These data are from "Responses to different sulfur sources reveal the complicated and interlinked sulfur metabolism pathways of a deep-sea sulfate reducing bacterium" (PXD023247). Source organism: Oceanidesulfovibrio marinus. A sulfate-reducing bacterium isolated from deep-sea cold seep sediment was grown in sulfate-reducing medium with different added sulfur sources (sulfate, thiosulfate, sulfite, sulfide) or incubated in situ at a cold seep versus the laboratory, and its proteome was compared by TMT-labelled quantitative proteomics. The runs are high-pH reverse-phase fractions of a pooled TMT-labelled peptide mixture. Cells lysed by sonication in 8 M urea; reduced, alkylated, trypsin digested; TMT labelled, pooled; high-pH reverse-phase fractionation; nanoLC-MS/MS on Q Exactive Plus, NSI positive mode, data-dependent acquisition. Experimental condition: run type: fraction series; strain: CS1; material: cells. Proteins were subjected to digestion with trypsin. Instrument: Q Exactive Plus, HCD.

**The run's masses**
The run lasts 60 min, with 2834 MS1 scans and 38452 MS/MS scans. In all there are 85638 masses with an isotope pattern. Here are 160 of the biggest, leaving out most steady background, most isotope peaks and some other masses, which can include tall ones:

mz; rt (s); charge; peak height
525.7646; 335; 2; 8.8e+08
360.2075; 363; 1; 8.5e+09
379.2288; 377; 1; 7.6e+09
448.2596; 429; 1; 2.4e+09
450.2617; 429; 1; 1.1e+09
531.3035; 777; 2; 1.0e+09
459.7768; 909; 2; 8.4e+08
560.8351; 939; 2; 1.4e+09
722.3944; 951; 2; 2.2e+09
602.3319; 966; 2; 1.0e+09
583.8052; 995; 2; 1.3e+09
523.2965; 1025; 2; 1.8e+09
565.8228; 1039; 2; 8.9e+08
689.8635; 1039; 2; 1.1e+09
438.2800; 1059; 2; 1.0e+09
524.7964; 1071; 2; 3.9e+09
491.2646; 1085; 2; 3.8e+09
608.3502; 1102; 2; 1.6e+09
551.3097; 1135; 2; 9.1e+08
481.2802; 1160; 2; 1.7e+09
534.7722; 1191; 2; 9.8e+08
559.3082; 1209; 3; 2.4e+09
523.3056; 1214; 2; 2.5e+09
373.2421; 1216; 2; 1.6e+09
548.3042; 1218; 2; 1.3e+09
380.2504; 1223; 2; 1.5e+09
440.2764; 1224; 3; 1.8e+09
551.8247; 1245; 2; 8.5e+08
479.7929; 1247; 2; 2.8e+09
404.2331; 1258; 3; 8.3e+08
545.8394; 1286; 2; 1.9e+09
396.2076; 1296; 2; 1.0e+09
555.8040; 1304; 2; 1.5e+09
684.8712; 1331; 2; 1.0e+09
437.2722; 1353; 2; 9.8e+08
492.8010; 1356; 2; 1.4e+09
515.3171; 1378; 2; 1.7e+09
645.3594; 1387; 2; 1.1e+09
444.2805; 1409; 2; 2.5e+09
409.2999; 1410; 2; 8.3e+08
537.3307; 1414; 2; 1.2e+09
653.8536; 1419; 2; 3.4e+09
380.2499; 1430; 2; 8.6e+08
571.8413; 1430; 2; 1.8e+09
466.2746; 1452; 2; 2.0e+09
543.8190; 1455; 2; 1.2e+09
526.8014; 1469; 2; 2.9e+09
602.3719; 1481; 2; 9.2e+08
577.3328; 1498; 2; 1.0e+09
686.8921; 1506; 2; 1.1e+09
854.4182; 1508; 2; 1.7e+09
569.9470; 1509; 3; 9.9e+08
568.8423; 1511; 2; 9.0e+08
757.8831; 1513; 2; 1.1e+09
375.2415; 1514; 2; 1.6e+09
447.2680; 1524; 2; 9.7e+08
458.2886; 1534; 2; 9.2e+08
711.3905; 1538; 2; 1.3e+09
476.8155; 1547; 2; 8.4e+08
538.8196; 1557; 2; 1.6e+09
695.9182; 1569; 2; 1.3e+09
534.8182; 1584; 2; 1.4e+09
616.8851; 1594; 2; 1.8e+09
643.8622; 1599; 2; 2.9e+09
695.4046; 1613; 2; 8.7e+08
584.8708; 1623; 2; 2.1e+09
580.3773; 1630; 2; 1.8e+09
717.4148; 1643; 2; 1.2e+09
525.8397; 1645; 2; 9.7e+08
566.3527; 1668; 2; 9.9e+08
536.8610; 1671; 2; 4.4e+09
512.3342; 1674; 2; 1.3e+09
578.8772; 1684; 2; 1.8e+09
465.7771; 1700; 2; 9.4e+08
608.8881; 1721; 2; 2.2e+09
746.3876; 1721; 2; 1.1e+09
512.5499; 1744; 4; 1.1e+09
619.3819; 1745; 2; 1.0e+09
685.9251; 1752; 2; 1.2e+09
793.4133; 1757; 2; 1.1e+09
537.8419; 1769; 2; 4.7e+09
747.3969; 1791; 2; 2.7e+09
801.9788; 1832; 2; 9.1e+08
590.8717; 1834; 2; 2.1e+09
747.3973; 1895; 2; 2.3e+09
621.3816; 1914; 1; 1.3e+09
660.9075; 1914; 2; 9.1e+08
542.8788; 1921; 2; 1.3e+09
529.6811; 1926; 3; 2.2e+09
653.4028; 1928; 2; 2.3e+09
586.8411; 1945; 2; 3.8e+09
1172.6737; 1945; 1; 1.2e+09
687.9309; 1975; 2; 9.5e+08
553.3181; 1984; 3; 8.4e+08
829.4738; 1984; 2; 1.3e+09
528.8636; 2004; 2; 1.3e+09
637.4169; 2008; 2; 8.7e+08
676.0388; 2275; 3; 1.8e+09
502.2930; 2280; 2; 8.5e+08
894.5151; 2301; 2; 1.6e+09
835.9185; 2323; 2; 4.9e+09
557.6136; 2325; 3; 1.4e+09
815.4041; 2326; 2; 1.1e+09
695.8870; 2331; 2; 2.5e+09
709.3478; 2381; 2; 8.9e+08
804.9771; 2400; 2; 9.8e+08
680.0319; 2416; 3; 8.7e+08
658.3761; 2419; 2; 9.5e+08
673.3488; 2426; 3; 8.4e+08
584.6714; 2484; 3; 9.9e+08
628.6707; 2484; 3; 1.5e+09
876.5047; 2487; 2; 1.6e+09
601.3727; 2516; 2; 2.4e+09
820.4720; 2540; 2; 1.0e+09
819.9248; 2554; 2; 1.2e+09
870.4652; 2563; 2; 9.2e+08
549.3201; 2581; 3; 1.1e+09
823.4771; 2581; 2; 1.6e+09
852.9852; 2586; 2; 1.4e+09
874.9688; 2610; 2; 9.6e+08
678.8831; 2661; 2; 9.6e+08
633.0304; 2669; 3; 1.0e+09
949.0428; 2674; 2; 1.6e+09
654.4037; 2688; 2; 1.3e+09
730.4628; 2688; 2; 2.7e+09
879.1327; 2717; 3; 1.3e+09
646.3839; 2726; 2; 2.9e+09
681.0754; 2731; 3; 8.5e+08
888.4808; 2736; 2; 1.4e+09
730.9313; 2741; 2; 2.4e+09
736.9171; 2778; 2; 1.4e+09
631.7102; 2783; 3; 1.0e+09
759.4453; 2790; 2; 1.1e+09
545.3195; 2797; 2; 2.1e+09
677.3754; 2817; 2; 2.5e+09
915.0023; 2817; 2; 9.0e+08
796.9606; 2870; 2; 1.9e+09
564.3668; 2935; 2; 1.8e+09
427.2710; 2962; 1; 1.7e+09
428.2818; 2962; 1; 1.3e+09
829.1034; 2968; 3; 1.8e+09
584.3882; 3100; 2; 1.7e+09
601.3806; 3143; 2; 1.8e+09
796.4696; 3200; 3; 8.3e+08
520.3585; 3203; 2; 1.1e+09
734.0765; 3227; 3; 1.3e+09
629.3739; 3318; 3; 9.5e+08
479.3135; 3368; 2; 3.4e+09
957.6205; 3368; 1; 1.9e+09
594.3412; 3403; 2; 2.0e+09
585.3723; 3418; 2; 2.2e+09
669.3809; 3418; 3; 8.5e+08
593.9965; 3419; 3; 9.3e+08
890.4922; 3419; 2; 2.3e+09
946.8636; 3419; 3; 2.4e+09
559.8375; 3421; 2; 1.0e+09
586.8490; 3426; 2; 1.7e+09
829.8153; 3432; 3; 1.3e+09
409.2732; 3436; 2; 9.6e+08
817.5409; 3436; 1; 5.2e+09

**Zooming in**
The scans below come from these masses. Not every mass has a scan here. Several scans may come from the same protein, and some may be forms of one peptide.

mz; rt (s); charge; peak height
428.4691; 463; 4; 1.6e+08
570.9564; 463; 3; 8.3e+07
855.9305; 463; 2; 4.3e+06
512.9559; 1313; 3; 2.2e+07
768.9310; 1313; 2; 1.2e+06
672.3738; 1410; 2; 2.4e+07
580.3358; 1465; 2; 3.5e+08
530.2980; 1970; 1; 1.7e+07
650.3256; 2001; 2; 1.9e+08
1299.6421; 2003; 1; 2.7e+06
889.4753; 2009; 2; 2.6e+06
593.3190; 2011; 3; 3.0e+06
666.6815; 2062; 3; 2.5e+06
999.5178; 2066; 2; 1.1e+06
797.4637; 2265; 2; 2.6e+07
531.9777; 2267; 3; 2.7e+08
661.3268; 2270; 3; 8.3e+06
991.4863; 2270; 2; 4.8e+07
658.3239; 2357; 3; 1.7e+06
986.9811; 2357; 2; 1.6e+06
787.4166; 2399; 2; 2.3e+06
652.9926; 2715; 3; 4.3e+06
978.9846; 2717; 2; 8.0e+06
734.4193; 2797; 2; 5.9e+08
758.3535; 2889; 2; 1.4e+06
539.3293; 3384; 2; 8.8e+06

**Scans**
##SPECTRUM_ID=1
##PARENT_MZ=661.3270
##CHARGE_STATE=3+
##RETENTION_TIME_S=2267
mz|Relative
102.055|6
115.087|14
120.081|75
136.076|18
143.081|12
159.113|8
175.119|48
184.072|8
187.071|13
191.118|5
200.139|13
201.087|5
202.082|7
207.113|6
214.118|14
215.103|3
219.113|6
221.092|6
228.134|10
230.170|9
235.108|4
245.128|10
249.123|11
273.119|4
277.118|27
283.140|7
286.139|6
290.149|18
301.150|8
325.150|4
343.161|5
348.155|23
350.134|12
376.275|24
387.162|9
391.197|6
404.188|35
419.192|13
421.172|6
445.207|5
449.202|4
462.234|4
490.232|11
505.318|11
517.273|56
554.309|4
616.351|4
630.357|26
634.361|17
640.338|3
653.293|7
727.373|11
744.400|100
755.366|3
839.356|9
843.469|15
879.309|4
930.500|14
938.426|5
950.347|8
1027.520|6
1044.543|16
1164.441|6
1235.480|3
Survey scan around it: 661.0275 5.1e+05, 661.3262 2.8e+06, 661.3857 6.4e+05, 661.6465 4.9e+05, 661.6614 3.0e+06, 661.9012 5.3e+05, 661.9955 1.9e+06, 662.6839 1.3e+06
Call: AAFEAYGEVNSVNLINDR (confidence 0.99)
Source protein: RNA-binding protein (DQK91_13565, A0A6P1ZFQ6)
Ion assignments: 744.400 [y6], 120.081 [imm F], 517.273 [y4], 175.119 [y1], 404.188 [y3], 277.118 [internal FE], 630.357 [y5], 348.155 [internal AFE], 290.149 [b3], 136.076 [imm Y], 1044.543 [y9], 843.469 [y7], 930.500 [y8], 214.118 [internal VN], 115.087 [a2], 200.139 [internal NL-CO], 187.071 [internal GE], 419.192 [b4], 143.081 [b2], 350.134 [internal YGE], 249.123 [internal FE-CO], 727.373 [y6-NH3], 490.232 [b5], 228.134 [internal NL], 839.356 [b8], 387.162 [y3-NH3], 301.150 [internal VNS], 184.072 [internal NS-H2O], 283.140 [internal VNS-H2O], 202.082 [internal NS], 653.293 [b6], 207.113 [internal AY-CO], 286.139 [internal GEV], 221.092 [internal YG], 219.113 [internal AF], 1027.520 [y9-NH3], 102.055 [imm E], 391.197 [a4], 421.172 [internal EAYG], 343.161 [internal EVN], 191.118 [internal AF-CO], 201.087 [internal EA], 938.426 [b9], 235.108 [internal AY], 325.150 [internal EVN-H2O], 449.202 [internal YGEV], 462.234 [a5], 273.119 [y2-NH3]

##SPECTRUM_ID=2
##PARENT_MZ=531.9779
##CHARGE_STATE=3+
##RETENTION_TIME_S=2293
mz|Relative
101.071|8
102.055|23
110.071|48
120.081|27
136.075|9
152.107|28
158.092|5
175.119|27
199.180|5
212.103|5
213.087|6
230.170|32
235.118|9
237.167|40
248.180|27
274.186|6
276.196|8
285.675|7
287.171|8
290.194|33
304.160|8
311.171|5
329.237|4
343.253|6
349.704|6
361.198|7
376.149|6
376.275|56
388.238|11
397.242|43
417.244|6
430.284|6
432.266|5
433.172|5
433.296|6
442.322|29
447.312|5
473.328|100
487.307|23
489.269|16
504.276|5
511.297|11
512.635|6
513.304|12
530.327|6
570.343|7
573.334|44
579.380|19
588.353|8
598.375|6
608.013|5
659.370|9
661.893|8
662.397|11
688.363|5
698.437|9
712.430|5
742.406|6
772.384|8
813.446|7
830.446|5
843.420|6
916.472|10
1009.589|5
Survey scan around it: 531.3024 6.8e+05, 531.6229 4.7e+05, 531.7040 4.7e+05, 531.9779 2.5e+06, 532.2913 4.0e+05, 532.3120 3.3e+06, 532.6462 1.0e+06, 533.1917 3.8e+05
Call: [TMT6plex]-IVHVDIDPTSIR (confidence 0.99)
Source protein: Acetolactate synthase (ilvB, A0A6P1ZJL3)
Ion assignments: 110.071 [imm H], 573.334 [y5], 397.242 [b5^2], 290.194 [b3^2], 230.170 [whole tag], 442.322 [b2], 175.119 [y1], 579.380 [b3], 511.297 [b7^2], 388.238 [b5-H2O^2], 916.472 [y8], 287.171 [y5^2], 343.253 [b1], 158.092 [y1-NH3], 688.363 [y6]

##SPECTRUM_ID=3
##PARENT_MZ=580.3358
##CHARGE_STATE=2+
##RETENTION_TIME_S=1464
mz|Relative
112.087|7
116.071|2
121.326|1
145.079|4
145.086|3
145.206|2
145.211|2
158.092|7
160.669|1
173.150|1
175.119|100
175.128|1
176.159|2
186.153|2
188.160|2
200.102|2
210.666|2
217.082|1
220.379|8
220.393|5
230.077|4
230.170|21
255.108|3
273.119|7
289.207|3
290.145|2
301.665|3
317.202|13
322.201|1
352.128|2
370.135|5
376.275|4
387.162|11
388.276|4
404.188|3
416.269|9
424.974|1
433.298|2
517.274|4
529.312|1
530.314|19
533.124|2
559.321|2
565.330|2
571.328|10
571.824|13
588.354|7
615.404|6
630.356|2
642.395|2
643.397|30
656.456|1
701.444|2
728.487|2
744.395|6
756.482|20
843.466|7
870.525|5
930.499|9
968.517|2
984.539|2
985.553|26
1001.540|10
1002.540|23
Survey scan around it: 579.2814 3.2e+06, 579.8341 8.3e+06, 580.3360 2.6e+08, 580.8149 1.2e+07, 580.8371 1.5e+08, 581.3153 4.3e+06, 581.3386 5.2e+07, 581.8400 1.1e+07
Relative to scan 1, this peptide measures about 822.30 Da lighter. Shared peaks include that scan's y1, y3, y4, y5, y6 and y7.
Call: [TMT6plex]-SVNLINDR (confidence 0.99)
Source protein: RNA-binding protein (DQK91_13565, A0A6P1ZFQ6)
Ion assignments: 175.119 [y1], 643.397 [b4], 985.553 [b7], 230.170 [whole tag], 756.482 [b5], 530.314 [b3], 571.824 [precursor-NH3^2], 317.202 [b1], 387.162 [y3-NH3], 571.328 [precursor-H2O^2], 416.269 [b2], 273.119 [y2-NH3], 843.466 [y7], 112.087 [imm R-NH3], 158.092 [y1-NH3], 744.395 [y6], 615.404 [a4], 870.525 [b6], 230.077 [internal ND], 388.276 [a2], 517.274 [y4], 404.188 [y3], 289.207 [a1], 630.356 [y5], 290.145 [y2], 968.517 [b7-NH3], 728.487 [a5]

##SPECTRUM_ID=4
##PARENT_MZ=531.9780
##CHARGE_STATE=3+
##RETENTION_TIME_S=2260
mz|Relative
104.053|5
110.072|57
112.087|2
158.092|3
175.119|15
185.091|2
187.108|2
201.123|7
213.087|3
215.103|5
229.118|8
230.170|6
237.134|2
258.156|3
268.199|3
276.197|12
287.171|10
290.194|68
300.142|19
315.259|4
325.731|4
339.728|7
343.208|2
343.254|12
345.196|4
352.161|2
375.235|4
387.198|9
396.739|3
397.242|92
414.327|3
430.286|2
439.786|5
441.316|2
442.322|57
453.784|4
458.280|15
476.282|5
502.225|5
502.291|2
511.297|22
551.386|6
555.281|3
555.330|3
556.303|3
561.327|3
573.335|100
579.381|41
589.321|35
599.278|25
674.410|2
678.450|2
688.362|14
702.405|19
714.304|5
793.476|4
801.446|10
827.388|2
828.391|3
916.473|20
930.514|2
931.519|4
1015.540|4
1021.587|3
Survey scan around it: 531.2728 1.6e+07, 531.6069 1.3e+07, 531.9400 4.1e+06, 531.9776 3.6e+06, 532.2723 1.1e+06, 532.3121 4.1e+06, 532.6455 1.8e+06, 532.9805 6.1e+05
The same precursor as scan 2. The peaks in common include scan 2's b3^2, b5^2, b7^2, y1, y5, y5^2, y6 and y8.
Call: [TMT6plex]-IVHVDIDPTSIR (confidence 0.99)
Source protein: Acetolactate synthase (ilvB, A0A6P1ZJL3)
Ion assignments: 573.335 [y5], 397.242 [b5^2], 290.194 [b3^2], 110.072 [imm H], 442.322 [b2], 579.381 [b3], 511.297 [b7^2], 916.473 [y8], 175.119 [y1], 688.362 [y6], 343.254 [b1], 287.171 [y5^2], 801.446 [y7], 229.118 [internal DI], 339.728 [b4^2], 201.123 [internal SI], 230.170 [whole tag], 551.386 [a3], 476.282 [y4], 215.103 [internal VD], 793.476 [b5], 453.784 [b6^2], 1015.540 [y9], 315.259 [a1], 375.235 [y3], 213.087 [internal DP], 555.330 [y5-H2O], 556.303 [y5-NH3], 414.327 [a2], 158.092 [y1-NH3], 1021.587 [b7], 187.108 [internal VD-CO], 352.161 [internal HVD], 237.134 [internal VH], 112.087 [imm R-NH3], 678.450 [b4], 185.091 [internal DP-CO], 502.291 [b7-H2O^2]

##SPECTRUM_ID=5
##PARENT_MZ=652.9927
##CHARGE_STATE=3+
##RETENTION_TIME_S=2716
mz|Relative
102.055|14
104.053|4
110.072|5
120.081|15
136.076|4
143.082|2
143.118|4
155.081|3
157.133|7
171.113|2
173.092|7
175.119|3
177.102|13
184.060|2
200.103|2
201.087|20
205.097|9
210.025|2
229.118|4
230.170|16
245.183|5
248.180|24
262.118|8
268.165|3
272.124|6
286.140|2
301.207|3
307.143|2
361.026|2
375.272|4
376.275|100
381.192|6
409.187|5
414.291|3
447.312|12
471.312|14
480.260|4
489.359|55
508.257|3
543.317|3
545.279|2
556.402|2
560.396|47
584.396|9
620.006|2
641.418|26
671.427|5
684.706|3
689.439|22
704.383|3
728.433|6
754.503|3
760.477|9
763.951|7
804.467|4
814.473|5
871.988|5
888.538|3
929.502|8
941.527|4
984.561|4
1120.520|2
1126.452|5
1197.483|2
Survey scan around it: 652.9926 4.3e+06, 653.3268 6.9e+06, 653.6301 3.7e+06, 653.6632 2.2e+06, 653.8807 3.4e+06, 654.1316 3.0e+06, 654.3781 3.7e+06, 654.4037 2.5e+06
Call: GFGFVEMDDAGAAEAIK[TMT6plex] (confidence 0.99)
Source protein: RNA-binding protein (DQK91_13565, A0A6P1ZFQ6)
Ion assignments: 376.275 [y1], 489.359 [y2], 560.396 [y3], 689.439 [y4], 201.087 [internal AE], 230.170 [whole tag], 120.081 [imm F], 102.055 [imm E], 177.102 [a2], 205.097 [b2], 760.477 [y5], 262.118 [b3], 173.092 [internal AE-CO], 381.192 [a4], 272.124 [internal AAE], 245.183 [y2^2], 1126.452 [b11], 409.187 [b4], 671.427 [y4-H2O], 480.260 [a5], 229.118 [internal VE], 104.053 [imm M], 888.538 [y7], 508.257 [b5], 200.103 [internal AGA], 1197.483 [b12], 143.082 [internal AA]

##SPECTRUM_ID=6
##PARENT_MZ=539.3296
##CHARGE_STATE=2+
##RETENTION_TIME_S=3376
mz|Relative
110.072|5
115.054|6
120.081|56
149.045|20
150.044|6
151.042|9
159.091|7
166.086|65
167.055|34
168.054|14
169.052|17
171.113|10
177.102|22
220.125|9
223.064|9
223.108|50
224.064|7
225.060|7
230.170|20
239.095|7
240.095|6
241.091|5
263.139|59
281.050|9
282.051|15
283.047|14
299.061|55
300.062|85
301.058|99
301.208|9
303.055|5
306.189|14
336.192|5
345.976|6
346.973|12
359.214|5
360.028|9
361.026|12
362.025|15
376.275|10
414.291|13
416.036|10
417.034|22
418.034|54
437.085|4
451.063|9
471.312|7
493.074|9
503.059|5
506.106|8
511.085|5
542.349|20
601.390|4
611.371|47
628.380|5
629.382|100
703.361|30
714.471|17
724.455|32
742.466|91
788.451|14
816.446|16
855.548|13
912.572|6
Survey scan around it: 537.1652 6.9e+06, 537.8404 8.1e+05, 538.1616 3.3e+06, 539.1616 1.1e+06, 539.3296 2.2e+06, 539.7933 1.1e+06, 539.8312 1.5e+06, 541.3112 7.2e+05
Call: [TMT6plex]-AIGASLIGF (confidence 0.99)
Source protein: N-(5'-phosphoribosyl)anthranilate isomerase (trpF, A0A6P1ZNW3)
Ion assignments: 629.382 [b5], 742.466 [b6], 166.086 [y1], 120.081 [imm F], 223.108 [y2], 611.371 [b5-H2O], 724.455 [b6-H2O], 230.170 [whole tag], 542.349 [b4], 714.471 [a6], 414.291 [b2], 855.548 [b7], 301.208 [b1], 471.312 [b3], 912.572 [b8], 336.192 [y3], 601.390 [a5]

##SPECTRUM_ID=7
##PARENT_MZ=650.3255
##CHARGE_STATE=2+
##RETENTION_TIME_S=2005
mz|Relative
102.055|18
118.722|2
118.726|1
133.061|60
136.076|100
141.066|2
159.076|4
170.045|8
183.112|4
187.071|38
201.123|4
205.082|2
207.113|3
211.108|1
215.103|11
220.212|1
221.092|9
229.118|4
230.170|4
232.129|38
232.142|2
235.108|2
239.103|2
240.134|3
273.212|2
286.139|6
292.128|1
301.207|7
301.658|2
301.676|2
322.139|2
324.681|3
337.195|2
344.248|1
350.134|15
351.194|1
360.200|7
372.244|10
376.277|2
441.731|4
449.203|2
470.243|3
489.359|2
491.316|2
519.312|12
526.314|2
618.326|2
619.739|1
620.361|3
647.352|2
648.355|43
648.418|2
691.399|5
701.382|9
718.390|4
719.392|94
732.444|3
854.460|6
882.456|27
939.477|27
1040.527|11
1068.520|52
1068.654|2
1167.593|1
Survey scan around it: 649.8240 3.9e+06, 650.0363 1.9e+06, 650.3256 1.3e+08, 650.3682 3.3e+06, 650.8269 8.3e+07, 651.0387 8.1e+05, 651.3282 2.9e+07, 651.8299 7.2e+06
Call: [TMT6plex]-AAFEAYGEVN (confidence 0.99)
Source protein: RNA-binding protein (DQK91_13565, A0A6P1ZFQ6)
Ion assignments: 136.076 [imm Y], 719.392 [b5], 133.061 [y1], 1068.520 [b8], 648.355 [b4], 187.071 [internal GE], 232.129 [y2], 882.456 [b6], 939.477 [b7], 102.055 [imm E], 350.134 [internal YGE], 519.312 [b3], 215.103 [y2-NH3], 1040.527 [a8], 372.244 [b2], 221.092 [internal YG], 701.382 [b5-H2O], 301.207 [b1], 286.139 [internal GEV], 854.460 [a6], 691.399 [a5], 159.076 [internal GE-CO], 230.170 [whole tag], 201.123 [internal EV-CO], 229.118 [internal EV], 620.361 [a4], 207.113 [internal AY-CO], 491.316 [a3], 273.212 [a1], 235.108 [internal AY], 449.203 [internal YGEV], 344.248 [a2], 292.128 [internal AYG], 1167.593 [b9], 211.108 [internal EV-H2O]

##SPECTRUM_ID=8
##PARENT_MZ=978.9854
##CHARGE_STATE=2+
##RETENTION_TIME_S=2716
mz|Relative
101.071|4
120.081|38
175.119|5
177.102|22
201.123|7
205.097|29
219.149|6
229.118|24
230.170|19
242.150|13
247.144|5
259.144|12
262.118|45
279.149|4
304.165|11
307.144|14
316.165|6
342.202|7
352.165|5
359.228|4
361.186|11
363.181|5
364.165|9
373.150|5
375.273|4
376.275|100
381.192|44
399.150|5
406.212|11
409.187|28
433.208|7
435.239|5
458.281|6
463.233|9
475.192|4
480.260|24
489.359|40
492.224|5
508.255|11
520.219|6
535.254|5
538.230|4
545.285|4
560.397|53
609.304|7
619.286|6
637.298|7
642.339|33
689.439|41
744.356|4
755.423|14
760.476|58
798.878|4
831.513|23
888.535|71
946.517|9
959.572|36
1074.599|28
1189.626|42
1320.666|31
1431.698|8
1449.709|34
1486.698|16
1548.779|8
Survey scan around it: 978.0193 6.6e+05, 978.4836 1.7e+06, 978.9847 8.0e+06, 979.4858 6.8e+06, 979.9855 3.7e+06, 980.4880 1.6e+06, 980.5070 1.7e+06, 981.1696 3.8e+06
Same neutral mass as scan 5, in a different charge state and at about the same time. Recurring here: scan 5's b4, b5, y1, y2, y3, y4, y5 and y7.
Call: GFGFVEMDDAGAAEAIK[TMT6plex] (confidence 0.99)
Source protein: RNA-binding protein (DQK91_13565, A0A6P1ZFQ6)
Ion assignments: 376.275 [y1], 888.535 [y7], 760.476 [y5], 560.397 [y3], 262.118 [b3], 381.192 [a4], 1189.626 [y10], 689.439 [y4], 489.359 [y2], 120.081 [imm F], 959.572 [y8], 1449.709 [y12], 1320.666 [y11], 205.097 [b2], 1074.599 [y9], 409.187 [b4], 480.260 [a5], 229.118 [internal VE], 831.513 [y6], 177.102 [a2], 230.170 [whole tag], 304.165 [internal GFV], 508.255 [b5], 1548.779 [y13], 1431.698 [y12-H2O], 433.208 [internal GFVE], 637.298 [b6], 609.304 [a6], 201.123 [internal VE-CO], 619.286 [b6-H2O], 219.149 [internal FV-CO], 247.144 [internal FV], 352.165 [internal FGF]

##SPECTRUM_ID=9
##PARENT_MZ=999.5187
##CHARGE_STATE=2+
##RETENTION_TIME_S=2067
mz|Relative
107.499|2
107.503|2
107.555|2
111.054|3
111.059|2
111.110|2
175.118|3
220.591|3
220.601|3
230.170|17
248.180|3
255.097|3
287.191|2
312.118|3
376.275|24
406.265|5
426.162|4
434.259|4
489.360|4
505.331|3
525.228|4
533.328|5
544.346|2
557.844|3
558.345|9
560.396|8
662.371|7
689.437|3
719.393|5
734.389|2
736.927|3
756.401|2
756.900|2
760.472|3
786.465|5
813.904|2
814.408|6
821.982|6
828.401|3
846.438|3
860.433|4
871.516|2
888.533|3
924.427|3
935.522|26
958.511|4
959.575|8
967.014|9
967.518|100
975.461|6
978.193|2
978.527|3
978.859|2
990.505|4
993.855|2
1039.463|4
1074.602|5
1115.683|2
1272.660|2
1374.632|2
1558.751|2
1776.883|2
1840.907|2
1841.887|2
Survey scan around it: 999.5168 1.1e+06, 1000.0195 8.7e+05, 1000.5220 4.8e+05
Compared with scan 5, the neutral mass is about 41.07 Da heavier. The peaks in common include that scan's y1, y2, y3, y4, y5 and y7.
Call: [TMT6plex]-GFVEM[Oxidation]DDAGAAEAIK[TMT6plex] (confidence 0.99)
Source protein: RNA-binding protein (DQK91_13565, A0A6P1ZFQ6)
Ion assignments: 967.518 [precursor-CH4SO^2], 376.275 [y1], 230.170 [whole tag], 959.575 [y8], 560.396 [y3], 662.371 [b4], 975.461 [b7-CH4SO], 533.328 [b3], 1074.602 [y9], 406.265 [a2], 434.259 [b2], 489.360 [y2], 990.505 [precursor-H2O^2], 860.433 [b6-CH4SO], 1039.463 [b7], 760.472 [y5], 505.331 [a3], 888.533 [y7], 924.427 [b6], 689.437 [y4], 871.516 [y7-NH3], 287.191 [b1], 1558.751 [b14-CH4SO], 1374.632 [b12-CH4SO], 1272.660 [y11-CH4SO]

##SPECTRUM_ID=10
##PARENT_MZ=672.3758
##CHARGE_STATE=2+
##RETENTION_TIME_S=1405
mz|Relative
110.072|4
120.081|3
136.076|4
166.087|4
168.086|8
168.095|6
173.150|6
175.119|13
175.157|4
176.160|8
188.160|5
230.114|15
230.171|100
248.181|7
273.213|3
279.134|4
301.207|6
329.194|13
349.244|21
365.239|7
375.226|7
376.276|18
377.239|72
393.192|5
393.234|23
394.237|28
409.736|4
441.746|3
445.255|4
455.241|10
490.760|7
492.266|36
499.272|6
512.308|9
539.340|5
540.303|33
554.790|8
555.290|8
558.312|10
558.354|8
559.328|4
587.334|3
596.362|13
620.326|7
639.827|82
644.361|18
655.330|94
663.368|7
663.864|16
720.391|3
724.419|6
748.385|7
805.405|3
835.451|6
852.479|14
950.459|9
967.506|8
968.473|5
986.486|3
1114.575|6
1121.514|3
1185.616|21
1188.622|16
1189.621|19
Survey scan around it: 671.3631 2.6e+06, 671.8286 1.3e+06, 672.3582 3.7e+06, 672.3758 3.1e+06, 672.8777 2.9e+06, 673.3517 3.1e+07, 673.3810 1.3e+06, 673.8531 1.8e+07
Call: [TMT6plex]-FN[Deamidated]QQGYK[TMT6plex] (confidence 0.99)
Source protein: (Fe-S)-binding protein (DQK91_04180, A0A6P1ZJV7)
Ion assignments: 230.171 [whole tag], 377.239 [b1], 492.266 [b2], 349.244 [a1], 376.276 [y1], 663.864 [precursor-NH3^2], 852.479 [y5], 596.362 [y3], 950.459 [b6-H2O], 967.506 [y6], 663.368 [precursor-H2O^2], 748.385 [b4], 620.326 [b3], 835.451 [y5-NH3], 724.419 [y4], 539.340 [y2], 968.473 [b6], 136.076 [imm Y], 805.405 [b5], 720.391 [a4], 120.081 [imm F]

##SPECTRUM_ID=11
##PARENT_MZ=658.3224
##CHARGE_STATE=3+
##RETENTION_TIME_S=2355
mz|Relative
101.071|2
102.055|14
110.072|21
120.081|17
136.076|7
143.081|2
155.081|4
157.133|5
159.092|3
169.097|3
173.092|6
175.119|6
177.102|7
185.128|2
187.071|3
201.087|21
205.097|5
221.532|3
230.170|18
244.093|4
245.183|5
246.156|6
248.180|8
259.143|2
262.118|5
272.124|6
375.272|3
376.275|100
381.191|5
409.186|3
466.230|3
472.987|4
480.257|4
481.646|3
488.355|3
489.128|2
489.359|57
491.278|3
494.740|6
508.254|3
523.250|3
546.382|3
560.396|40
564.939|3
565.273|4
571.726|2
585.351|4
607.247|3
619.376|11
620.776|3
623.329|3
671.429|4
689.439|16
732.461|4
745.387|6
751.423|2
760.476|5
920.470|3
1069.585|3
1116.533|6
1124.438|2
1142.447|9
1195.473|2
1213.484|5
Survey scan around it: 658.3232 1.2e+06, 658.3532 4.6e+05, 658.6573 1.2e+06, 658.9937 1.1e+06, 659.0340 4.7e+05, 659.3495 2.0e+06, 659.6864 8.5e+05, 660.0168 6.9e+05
Compared with scan 5, the neutral mass is about 15.99 Da heavier. Shared peaks include that scan's b4, b5, y1, y2, y2^2, y3, y4 and y5. Shifted by that mass: that scan's b11 to 1142.447, b12 to 1213.484.
Call: GFGFVEM[Oxidation]DDAGAAEAIK[TMT6plex] (confidence 0.99)
Source protein: RNA-binding protein (DQK91_13565, A0A6P1ZFQ6)
Ion assignments: 376.275 [y1], 489.359 [y2], 560.396 [y3], 201.087 [internal AE], 230.170 [whole tag], 120.081 [imm F], 689.439 [y4], 102.055 [imm E], 1142.447 [b11], 177.102 [a2], 272.124 [internal AAE], 173.092 [internal AE-CO], 760.476 [y5], 245.183 [y2^2], 157.133 [internal AI-CO], 205.097 [b2], 1213.484 [b12], 381.191 [a4], 262.118 [b3], 671.429 [y4-H2O], 480.257 [a5], 244.093 [internal DAG], 187.071 [internal DA], 508.254 [b5], 409.186 [b4], 1124.438 [b11-H2O], 143.081 [internal AA], 1195.473 [b12-H2O], 185.128 [internal AI]

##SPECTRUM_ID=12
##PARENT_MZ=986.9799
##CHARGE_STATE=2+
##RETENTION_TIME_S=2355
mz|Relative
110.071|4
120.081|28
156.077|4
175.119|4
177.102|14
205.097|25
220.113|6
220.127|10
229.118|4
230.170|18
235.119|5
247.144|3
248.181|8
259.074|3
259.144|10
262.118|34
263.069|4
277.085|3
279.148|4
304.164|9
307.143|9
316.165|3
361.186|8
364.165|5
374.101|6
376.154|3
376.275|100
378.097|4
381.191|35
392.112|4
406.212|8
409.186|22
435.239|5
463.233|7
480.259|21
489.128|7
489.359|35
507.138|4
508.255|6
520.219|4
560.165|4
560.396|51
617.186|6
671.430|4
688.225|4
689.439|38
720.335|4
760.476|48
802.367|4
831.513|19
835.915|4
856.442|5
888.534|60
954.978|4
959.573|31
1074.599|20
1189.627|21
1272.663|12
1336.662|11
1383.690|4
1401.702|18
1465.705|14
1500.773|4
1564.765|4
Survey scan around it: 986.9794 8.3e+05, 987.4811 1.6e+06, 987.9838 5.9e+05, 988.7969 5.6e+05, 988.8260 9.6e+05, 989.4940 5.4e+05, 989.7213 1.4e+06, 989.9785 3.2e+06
The same neutral mass as scan 11, at another charge and at about the same time. Shared peaks include that scan's b3, b4, b5, y1, y2, y3, y4 and y5.
Call: GFGFVEM[Oxidation]DDAGAAEAIK[TMT6plex] (confidence 0.99)
Source protein: RNA-binding protein (DQK91_13565, A0A6P1ZFQ6)
Ion assignments: 376.275 [y1], 888.534 [y7], 560.396 [y3], 760.476 [y5], 689.439 [y4], 489.359 [y2], 381.191 [a4], 262.118 [b3], 959.573 [y8], 120.081 [imm F], 205.097 [b2], 409.186 [b4], 1189.627 [y10], 480.259 [a5], 1074.599 [y9], 831.513 [y6], 230.170 [whole tag], 1401.702 [y12-CH4SO], 1465.705 [y12], 177.102 [a2], 1272.663 [y11-CH4SO], 1336.662 [y11], 304.164 [internal GFV], 508.255 [b5], 374.101 [internal EM[Oxidation]D-H2O], 392.112 [internal EM[Oxidation]D], 1500.773 [y13-CH4SO], 1564.765 [y13], 507.138 [internal EM[Oxidation]DD], 229.118 [internal VE], 263.069 [internal M[Oxidation]D], 378.097 [internal M[Oxidation]DD], 720.335 [b7-CH4SO], 954.978 [precursor-CH4SO^2], 671.430 [y4-H2O], 247.144 [internal FV], 277.085 [internal EM[Oxidation]], 376.154 [internal VEM[Oxidation]], 259.074 [internal EM[Oxidation]-H2O]

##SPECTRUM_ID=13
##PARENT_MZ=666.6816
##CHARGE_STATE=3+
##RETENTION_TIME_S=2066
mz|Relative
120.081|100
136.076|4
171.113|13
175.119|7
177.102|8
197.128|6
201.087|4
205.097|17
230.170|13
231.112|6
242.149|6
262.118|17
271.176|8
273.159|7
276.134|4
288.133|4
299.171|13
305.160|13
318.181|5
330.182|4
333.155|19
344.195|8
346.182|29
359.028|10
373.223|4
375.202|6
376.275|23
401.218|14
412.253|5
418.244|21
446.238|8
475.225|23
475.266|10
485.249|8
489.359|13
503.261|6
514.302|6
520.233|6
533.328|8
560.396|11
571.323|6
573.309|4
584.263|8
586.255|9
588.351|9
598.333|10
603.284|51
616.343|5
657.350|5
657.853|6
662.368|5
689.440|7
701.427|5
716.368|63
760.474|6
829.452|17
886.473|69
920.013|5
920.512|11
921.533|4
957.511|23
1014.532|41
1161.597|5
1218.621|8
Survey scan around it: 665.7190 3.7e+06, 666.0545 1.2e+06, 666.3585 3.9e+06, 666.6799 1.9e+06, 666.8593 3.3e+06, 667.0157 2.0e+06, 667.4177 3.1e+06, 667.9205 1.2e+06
Same neutral mass as scan 9, in a different charge state and at about the same time. Shared peaks include scan 9's b3, b4, y1, y2, y3, y4 and y5.
Call: [TMT6plex]-GFVEM[Oxidation]DDAGAAEAIK[TMT6plex] (confidence 0.90)
Source protein: RNA-binding protein (DQK91_13565, A0A6P1ZFQ6)
Ion assignments: 120.081 [imm F], 376.275 [y1], 489.359 [y2], 230.170 [whole tag], 560.396 [y3], 533.328 [b3], 689.440 [y4], 760.474 [y5], 662.368 [b4]

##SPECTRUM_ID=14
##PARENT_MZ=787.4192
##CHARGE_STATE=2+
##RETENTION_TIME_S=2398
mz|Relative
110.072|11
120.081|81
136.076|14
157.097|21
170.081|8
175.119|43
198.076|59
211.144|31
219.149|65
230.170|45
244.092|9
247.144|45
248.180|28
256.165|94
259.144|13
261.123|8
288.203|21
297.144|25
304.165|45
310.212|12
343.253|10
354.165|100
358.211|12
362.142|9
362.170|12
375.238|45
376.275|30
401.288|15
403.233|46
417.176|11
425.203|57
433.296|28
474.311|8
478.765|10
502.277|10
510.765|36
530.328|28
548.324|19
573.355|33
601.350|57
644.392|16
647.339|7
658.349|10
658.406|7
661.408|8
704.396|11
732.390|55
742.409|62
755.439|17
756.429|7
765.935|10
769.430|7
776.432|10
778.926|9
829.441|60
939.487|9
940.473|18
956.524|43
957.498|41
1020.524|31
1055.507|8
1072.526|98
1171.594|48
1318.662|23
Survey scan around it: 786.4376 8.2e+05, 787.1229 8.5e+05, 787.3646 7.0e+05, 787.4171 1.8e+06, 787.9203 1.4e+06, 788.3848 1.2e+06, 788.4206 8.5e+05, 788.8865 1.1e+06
Call: VGVFVDQSPDEILR (confidence 0.99)
Source protein: N-(5'-phosphoribosyl)anthranilate isomerase (trpF, A0A6P1ZNW3)
Ion assignments: 1072.526 [y9], 256.165 [b3], 120.081 [imm F], 742.409 [y6], 829.441 [y7], 1171.594 [y10], 403.233 [b4], 304.165 [internal GVF], 375.238 [a4], 175.119 [y1], 957.498 [y8], 530.328 [y4], 1318.662 [y11], 157.097 [b2], 288.203 [y2], 940.473 [y8-NH3], 401.288 [y3], 362.170 [internal FVD], 939.487 [y8-H2O], 1055.507 [y9-NH3]

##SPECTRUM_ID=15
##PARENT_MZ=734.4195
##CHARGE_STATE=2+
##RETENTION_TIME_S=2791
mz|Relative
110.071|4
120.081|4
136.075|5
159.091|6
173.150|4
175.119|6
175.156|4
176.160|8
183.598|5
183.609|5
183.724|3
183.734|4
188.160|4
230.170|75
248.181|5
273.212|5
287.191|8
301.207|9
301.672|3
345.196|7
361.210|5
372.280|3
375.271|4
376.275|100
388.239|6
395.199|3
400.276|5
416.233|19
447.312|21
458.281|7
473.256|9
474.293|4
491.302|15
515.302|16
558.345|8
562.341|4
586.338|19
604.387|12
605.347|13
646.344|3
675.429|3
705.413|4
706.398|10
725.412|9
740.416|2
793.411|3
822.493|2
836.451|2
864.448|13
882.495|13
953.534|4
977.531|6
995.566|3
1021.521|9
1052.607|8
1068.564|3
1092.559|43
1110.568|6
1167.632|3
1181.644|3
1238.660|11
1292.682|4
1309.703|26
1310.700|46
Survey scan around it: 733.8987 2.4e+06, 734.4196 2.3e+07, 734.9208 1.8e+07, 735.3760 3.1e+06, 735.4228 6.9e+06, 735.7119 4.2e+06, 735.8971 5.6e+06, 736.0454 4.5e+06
Call: [TMT6plex]-AVDMFLDAK[TMT6plex] (confidence 0.99)
Source protein: Acetolactate synthase (ilvB, A0A6P1ZJL3)
Ion assignments: 376.275 [y1], 230.170 [whole tag], 1092.559 [b8], 447.312 [y2], 515.302 [b3], 1021.521 [b7], 725.412 [precursor-H2O^2], 301.207 [b1], 400.276 [b2], 273.212 [a1], 953.534 [y6], 562.341 [y3], 120.081 [imm F], 1068.564 [y7], 793.411 [b5], 1167.632 [y8], 372.280 [a2], 675.429 [y4], 646.344 [b4], 822.493 [y5]
Another precursor seems to contribute: [TMT6plex]-GEGLFMLDK[TMT6plex]/2 at m/z 734.42, with 416.233 [b2], 473.256 [b3], 491.302 [y2], 586.338 [b4], 604.387 [y3], 864.448 [b6], 882.495 [y5], 977.531 [b7], 1052.607 [y7], 1181.644 [y8]

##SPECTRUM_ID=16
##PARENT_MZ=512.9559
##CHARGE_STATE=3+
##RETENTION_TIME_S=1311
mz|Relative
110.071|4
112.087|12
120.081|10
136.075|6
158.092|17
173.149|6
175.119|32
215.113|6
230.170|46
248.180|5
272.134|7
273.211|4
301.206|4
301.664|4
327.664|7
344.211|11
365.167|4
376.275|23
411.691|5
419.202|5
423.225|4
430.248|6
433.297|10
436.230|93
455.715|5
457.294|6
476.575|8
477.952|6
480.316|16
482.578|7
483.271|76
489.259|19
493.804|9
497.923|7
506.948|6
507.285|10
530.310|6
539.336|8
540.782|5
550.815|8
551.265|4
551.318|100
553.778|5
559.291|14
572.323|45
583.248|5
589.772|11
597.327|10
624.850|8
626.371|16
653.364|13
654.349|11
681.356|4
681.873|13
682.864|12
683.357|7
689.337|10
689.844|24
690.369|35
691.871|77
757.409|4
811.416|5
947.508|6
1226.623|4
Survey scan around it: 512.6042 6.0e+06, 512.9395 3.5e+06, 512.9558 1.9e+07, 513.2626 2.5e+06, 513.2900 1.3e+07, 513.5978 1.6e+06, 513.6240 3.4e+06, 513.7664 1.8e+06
Call: [TMT6plex]-NLDGK[TMT6plex]DFGGR (confidence 0.99)
Source protein: RNA-binding protein (DQK91_13565, A0A6P1ZFQ6)
Ion assignments: 551.318 [b6^2], 436.230 [y4], 483.271 [y7^2], 230.170 [whole tag], 572.323 [b3], 175.119 [y1], 158.092 [y1-NH3], 681.873 [b9^2], 653.364 [b8^2], 112.087 [imm R-NH3], 344.211 [b1], 597.327 [y9^2], 120.081 [imm F], 507.285 [precursor-H2O^3 isotope], 493.804 [b5^2], 624.850 [b7^2], 272.134 [y3-NH3], 530.310 [internal DGK[TMT6plex]], 506.948 [precursor-H2O^3], 457.294 [b2], 215.113 [y2-NH3], 540.782 [y8^2], 419.202 [y4-NH3]

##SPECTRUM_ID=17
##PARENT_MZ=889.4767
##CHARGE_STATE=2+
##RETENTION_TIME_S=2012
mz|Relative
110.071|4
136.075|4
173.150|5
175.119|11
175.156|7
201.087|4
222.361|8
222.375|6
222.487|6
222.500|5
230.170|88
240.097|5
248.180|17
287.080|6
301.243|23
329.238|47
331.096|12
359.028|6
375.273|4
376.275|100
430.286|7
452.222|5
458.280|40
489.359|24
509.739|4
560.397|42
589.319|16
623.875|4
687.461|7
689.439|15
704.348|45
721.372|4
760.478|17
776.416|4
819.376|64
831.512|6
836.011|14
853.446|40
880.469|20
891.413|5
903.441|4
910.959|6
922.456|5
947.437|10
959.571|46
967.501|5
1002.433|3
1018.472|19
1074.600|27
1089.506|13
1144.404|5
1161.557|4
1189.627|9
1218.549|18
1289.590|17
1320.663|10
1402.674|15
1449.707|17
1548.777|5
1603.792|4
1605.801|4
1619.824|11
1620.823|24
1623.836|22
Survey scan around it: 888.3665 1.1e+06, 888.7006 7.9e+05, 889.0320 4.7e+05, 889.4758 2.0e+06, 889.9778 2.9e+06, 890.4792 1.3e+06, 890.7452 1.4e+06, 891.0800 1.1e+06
Against scan 8, the neutral mass is about 179.02 Da lighter. Shared peaks include scan 8's y4, y5, y6, y8, y9, y10, y11 and y12. Shifted by that mass: that scan's b5 to 329.238 (b1 here), b6 to 458.280 (b2 here).
Call: [TMT6plex]-VEMDDAGAAEAIK[TMT6plex] (confidence 0.99)
Source protein: RNA-binding protein (DQK91_13565, A0A6P1ZFQ6)
Ion assignments: 376.275 [y1], 230.170 [whole tag], 819.376 [b5], 329.238 [b1], 959.571 [y8], 704.348 [b4], 560.397 [y3], 458.280 [b2], 1074.600 [y9], 489.359 [y2], 301.243 [a1], 880.469 [precursor-H2O^2], 1018.472 [b8], 1218.549 [b10], 1449.707 [y12], 760.478 [y5], 1289.590 [b11], 589.319 [b3], 689.439 [y4], 1402.674 [b12], 1089.506 [b9], 947.437 [b7], 1320.663 [y11], 1189.627 [y10], 430.286 [a2], 831.512 [y6], 201.087 [internal AE]

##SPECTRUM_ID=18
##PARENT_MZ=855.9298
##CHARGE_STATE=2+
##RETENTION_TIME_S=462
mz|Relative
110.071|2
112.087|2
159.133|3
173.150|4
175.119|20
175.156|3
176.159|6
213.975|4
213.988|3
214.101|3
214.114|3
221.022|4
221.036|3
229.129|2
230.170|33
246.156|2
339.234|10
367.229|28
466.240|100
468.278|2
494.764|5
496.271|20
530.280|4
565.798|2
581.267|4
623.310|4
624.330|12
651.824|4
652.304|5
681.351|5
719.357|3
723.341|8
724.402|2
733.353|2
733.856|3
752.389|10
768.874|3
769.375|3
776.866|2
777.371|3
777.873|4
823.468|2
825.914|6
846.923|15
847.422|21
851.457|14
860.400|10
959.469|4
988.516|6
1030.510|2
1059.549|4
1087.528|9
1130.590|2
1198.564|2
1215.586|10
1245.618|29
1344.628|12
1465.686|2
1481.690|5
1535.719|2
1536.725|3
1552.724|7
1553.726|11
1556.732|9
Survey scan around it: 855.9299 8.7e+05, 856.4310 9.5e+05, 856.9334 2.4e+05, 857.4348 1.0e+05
Call: [TMT6plex]-HEQGAVHAADGYAR (confidence 0.99)
Source protein: Acetolactate synthase (ilvB, A0A6P1ZJL3)
Ion assignments: 466.240 [y4], 230.170 [whole tag], 1245.618 [b10], 367.229 [b1], 847.422 [precursor-NH3^2], 175.119 [y1], 496.271 [b2], 846.923 [precursor-H2O^2], 851.457 [b6], 624.330 [b3], 1344.628 [y13], 1215.586 [y12], 860.400 [y8], 752.389 [b5], 339.234 [a1], 1087.528 [y11], 723.341 [y7], 988.516 [b7], 652.304 [y6], 681.351 [b4], 494.764 [b7^2], 651.824 [b11^2], 1059.549 [b8], 959.469 [y9], 530.280 [b8^2], 581.267 [y5], 623.310 [b10^2], 1536.725 [b13], 769.375 [b13^2 isotope], 733.856 [b12^2 isotope], 768.874 [b13^2], 246.156 [y2], 468.278 [a2], 565.798 [b9^2], 110.071 [imm H], 1198.564 [y12-NH3], 733.353 [b12^2], 229.129 [y2-NH3], 112.087 [imm R-NH3], 1030.510 [y10], 1130.590 [b9]

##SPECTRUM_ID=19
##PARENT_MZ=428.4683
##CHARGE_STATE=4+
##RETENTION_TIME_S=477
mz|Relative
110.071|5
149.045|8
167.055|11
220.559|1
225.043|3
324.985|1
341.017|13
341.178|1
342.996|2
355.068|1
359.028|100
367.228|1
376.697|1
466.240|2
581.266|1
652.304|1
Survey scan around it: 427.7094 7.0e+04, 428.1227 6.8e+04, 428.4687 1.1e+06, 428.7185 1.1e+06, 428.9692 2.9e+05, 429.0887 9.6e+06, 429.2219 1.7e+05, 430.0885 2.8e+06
Same neutral mass as scan 18, at another charge and at about the same time. The peaks in common include scan 18's b1, y4, y5 and y6.
Call: [TMT6plex]-HEQGAVHAADGYAR (confidence 0.90)
Source protein: Acetolactate synthase (ilvB, A0A6P1ZJL3)
Ion assignments: 110.071 [imm H], 466.240 [y4], 367.228 [b1], 376.697 [b5^2], 652.304 [y6], 341.178 [b4^2], 581.266 [y5]

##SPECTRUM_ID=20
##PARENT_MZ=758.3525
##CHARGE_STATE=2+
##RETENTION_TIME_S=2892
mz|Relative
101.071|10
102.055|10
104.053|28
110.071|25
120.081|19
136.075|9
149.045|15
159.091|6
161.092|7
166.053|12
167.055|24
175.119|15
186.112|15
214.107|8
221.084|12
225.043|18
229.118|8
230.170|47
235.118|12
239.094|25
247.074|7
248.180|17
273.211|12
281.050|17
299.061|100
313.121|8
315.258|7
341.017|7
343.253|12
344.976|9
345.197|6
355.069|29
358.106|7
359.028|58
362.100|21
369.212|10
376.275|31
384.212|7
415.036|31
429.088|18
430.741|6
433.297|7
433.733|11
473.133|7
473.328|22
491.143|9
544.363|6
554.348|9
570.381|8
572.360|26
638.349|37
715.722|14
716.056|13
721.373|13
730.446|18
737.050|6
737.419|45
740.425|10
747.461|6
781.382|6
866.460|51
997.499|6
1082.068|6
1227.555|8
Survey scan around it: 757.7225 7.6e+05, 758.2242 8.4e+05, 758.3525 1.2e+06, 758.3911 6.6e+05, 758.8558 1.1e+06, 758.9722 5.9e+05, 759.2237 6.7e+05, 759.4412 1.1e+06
Call: [TMT6plex]-GFGFVEMDDAGAA (confidence 0.99)
Source protein: RNA-binding protein (DQK91_13565, A0A6P1ZFQ6)
Ion assignments: 866.460 [b6], 230.170 [whole tag], 737.419 [b5], 638.349 [b4], 104.053 [imm M], 120.081 [imm F], 102.055 [imm E], 1227.555 [b9], 161.092 [y2], 997.499 [b7]

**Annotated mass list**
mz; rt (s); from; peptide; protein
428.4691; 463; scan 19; [TMT6plex]-HEQGAVHAADGYAR; ilvB
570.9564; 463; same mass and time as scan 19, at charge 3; [TMT6plex]-HEQGAVHAADGYAR; ilvB
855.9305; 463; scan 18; [TMT6plex]-HEQGAVHAADGYAR; ilvB
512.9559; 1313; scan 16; [TMT6plex]-NLDGK[TMT6plex]DFGGR; RNA-binding protein (A0A6P1ZFQ6)
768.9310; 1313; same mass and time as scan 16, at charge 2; [TMT6plex]-NLDGK[TMT6plex]DFGGR; RNA-binding protein (A0A6P1ZFQ6)
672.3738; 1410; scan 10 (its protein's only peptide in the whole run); [TMT6plex]-FN[Deamidated]QQGYK[TMT6plex]; (Fe-S)-binding protein (A0A6P1ZJV7) (rests on one peptide)
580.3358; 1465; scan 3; [TMT6plex]-SVNLINDR; RNA-binding protein (A0A6P1ZFQ6)
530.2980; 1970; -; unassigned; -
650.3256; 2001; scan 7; [TMT6plex]-AAFEAYGEVN; RNA-binding protein (A0A6P1ZFQ6)
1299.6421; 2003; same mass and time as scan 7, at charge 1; [TMT6plex]-AAFEAYGEVN; RNA-binding protein (A0A6P1ZFQ6)
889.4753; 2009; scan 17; [TMT6plex]-VEMDDAGAAEAIK[TMT6plex]; RNA-binding protein (A0A6P1ZFQ6)
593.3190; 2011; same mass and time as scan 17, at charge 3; [TMT6plex]-VEMDDAGAAEAIK[TMT6plex]; RNA-binding protein (A0A6P1ZFQ6)
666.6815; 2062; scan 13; [TMT6plex]-GFVEM[Oxidation]DDAGAAEAIK[TMT6plex]; RNA-binding protein (A0A6P1ZFQ6)
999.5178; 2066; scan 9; [TMT6plex]-GFVEM[Oxidation]DDAGAAEAIK[TMT6plex]; RNA-binding protein (A0A6P1ZFQ6)
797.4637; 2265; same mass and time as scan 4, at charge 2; [TMT6plex]-IVHVDIDPTSIR; ilvB
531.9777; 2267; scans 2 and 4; [TMT6plex]-IVHVDIDPTSIR; ilvB
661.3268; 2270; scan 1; AAFEAYGEVNSVNLINDR; RNA-binding protein (A0A6P1ZFQ6)
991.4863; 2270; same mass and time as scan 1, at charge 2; AAFEAYGEVNSVNLINDR; RNA-binding protein (A0A6P1ZFQ6)
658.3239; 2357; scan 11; GFGFVEM[Oxidation]DDAGAAEAIK[TMT6plex]; RNA-binding protein (A0A6P1ZFQ6)
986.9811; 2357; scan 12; GFGFVEM[Oxidation]DDAGAAEAIK[TMT6plex]; RNA-binding protein (A0A6P1ZFQ6)
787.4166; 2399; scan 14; VGVFVDQSPDEILR; trpF
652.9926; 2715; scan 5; GFGFVEMDDAGAAEAIK[TMT6plex]; RNA-binding protein (A0A6P1ZFQ6)
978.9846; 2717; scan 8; GFGFVEMDDAGAAEAIK[TMT6plex]; RNA-binding protein (A0A6P1ZFQ6)
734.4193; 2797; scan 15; [TMT6plex]-AVDMFLDAK[TMT6plex]; ilvB
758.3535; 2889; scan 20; [TMT6plex]-GFGFVEMDDAGAA; RNA-binding protein (A0A6P1ZFQ6)
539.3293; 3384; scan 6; [TMT6plex]-AIGASLIGF; trpF

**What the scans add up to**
- Scans 1, 3, 5, 7, 8, 9, 11, 12, 13, 16, 17 and 20: 8 peptides of RNA-binding protein (DQK91_13565, A0A6P1ZFQ6). These scans cover residues 21-38 and 45-71 of its 87 residues.
- Scans 2, 4, 15, 18 and 19: 3 peptides of Acetolactate synthase (ilvB, A0A6P1ZJL3). These scans cover residues 48-61, 195-203 and 296-307 of its 571 residues.
- Scans 6 and 14: 2 peptides of N-(5'-phosphoribosyl)anthranilate isomerase (trpF, A0A6P1ZNW3). These scans cover residues 25-33 and 59-72 of its 222 residues.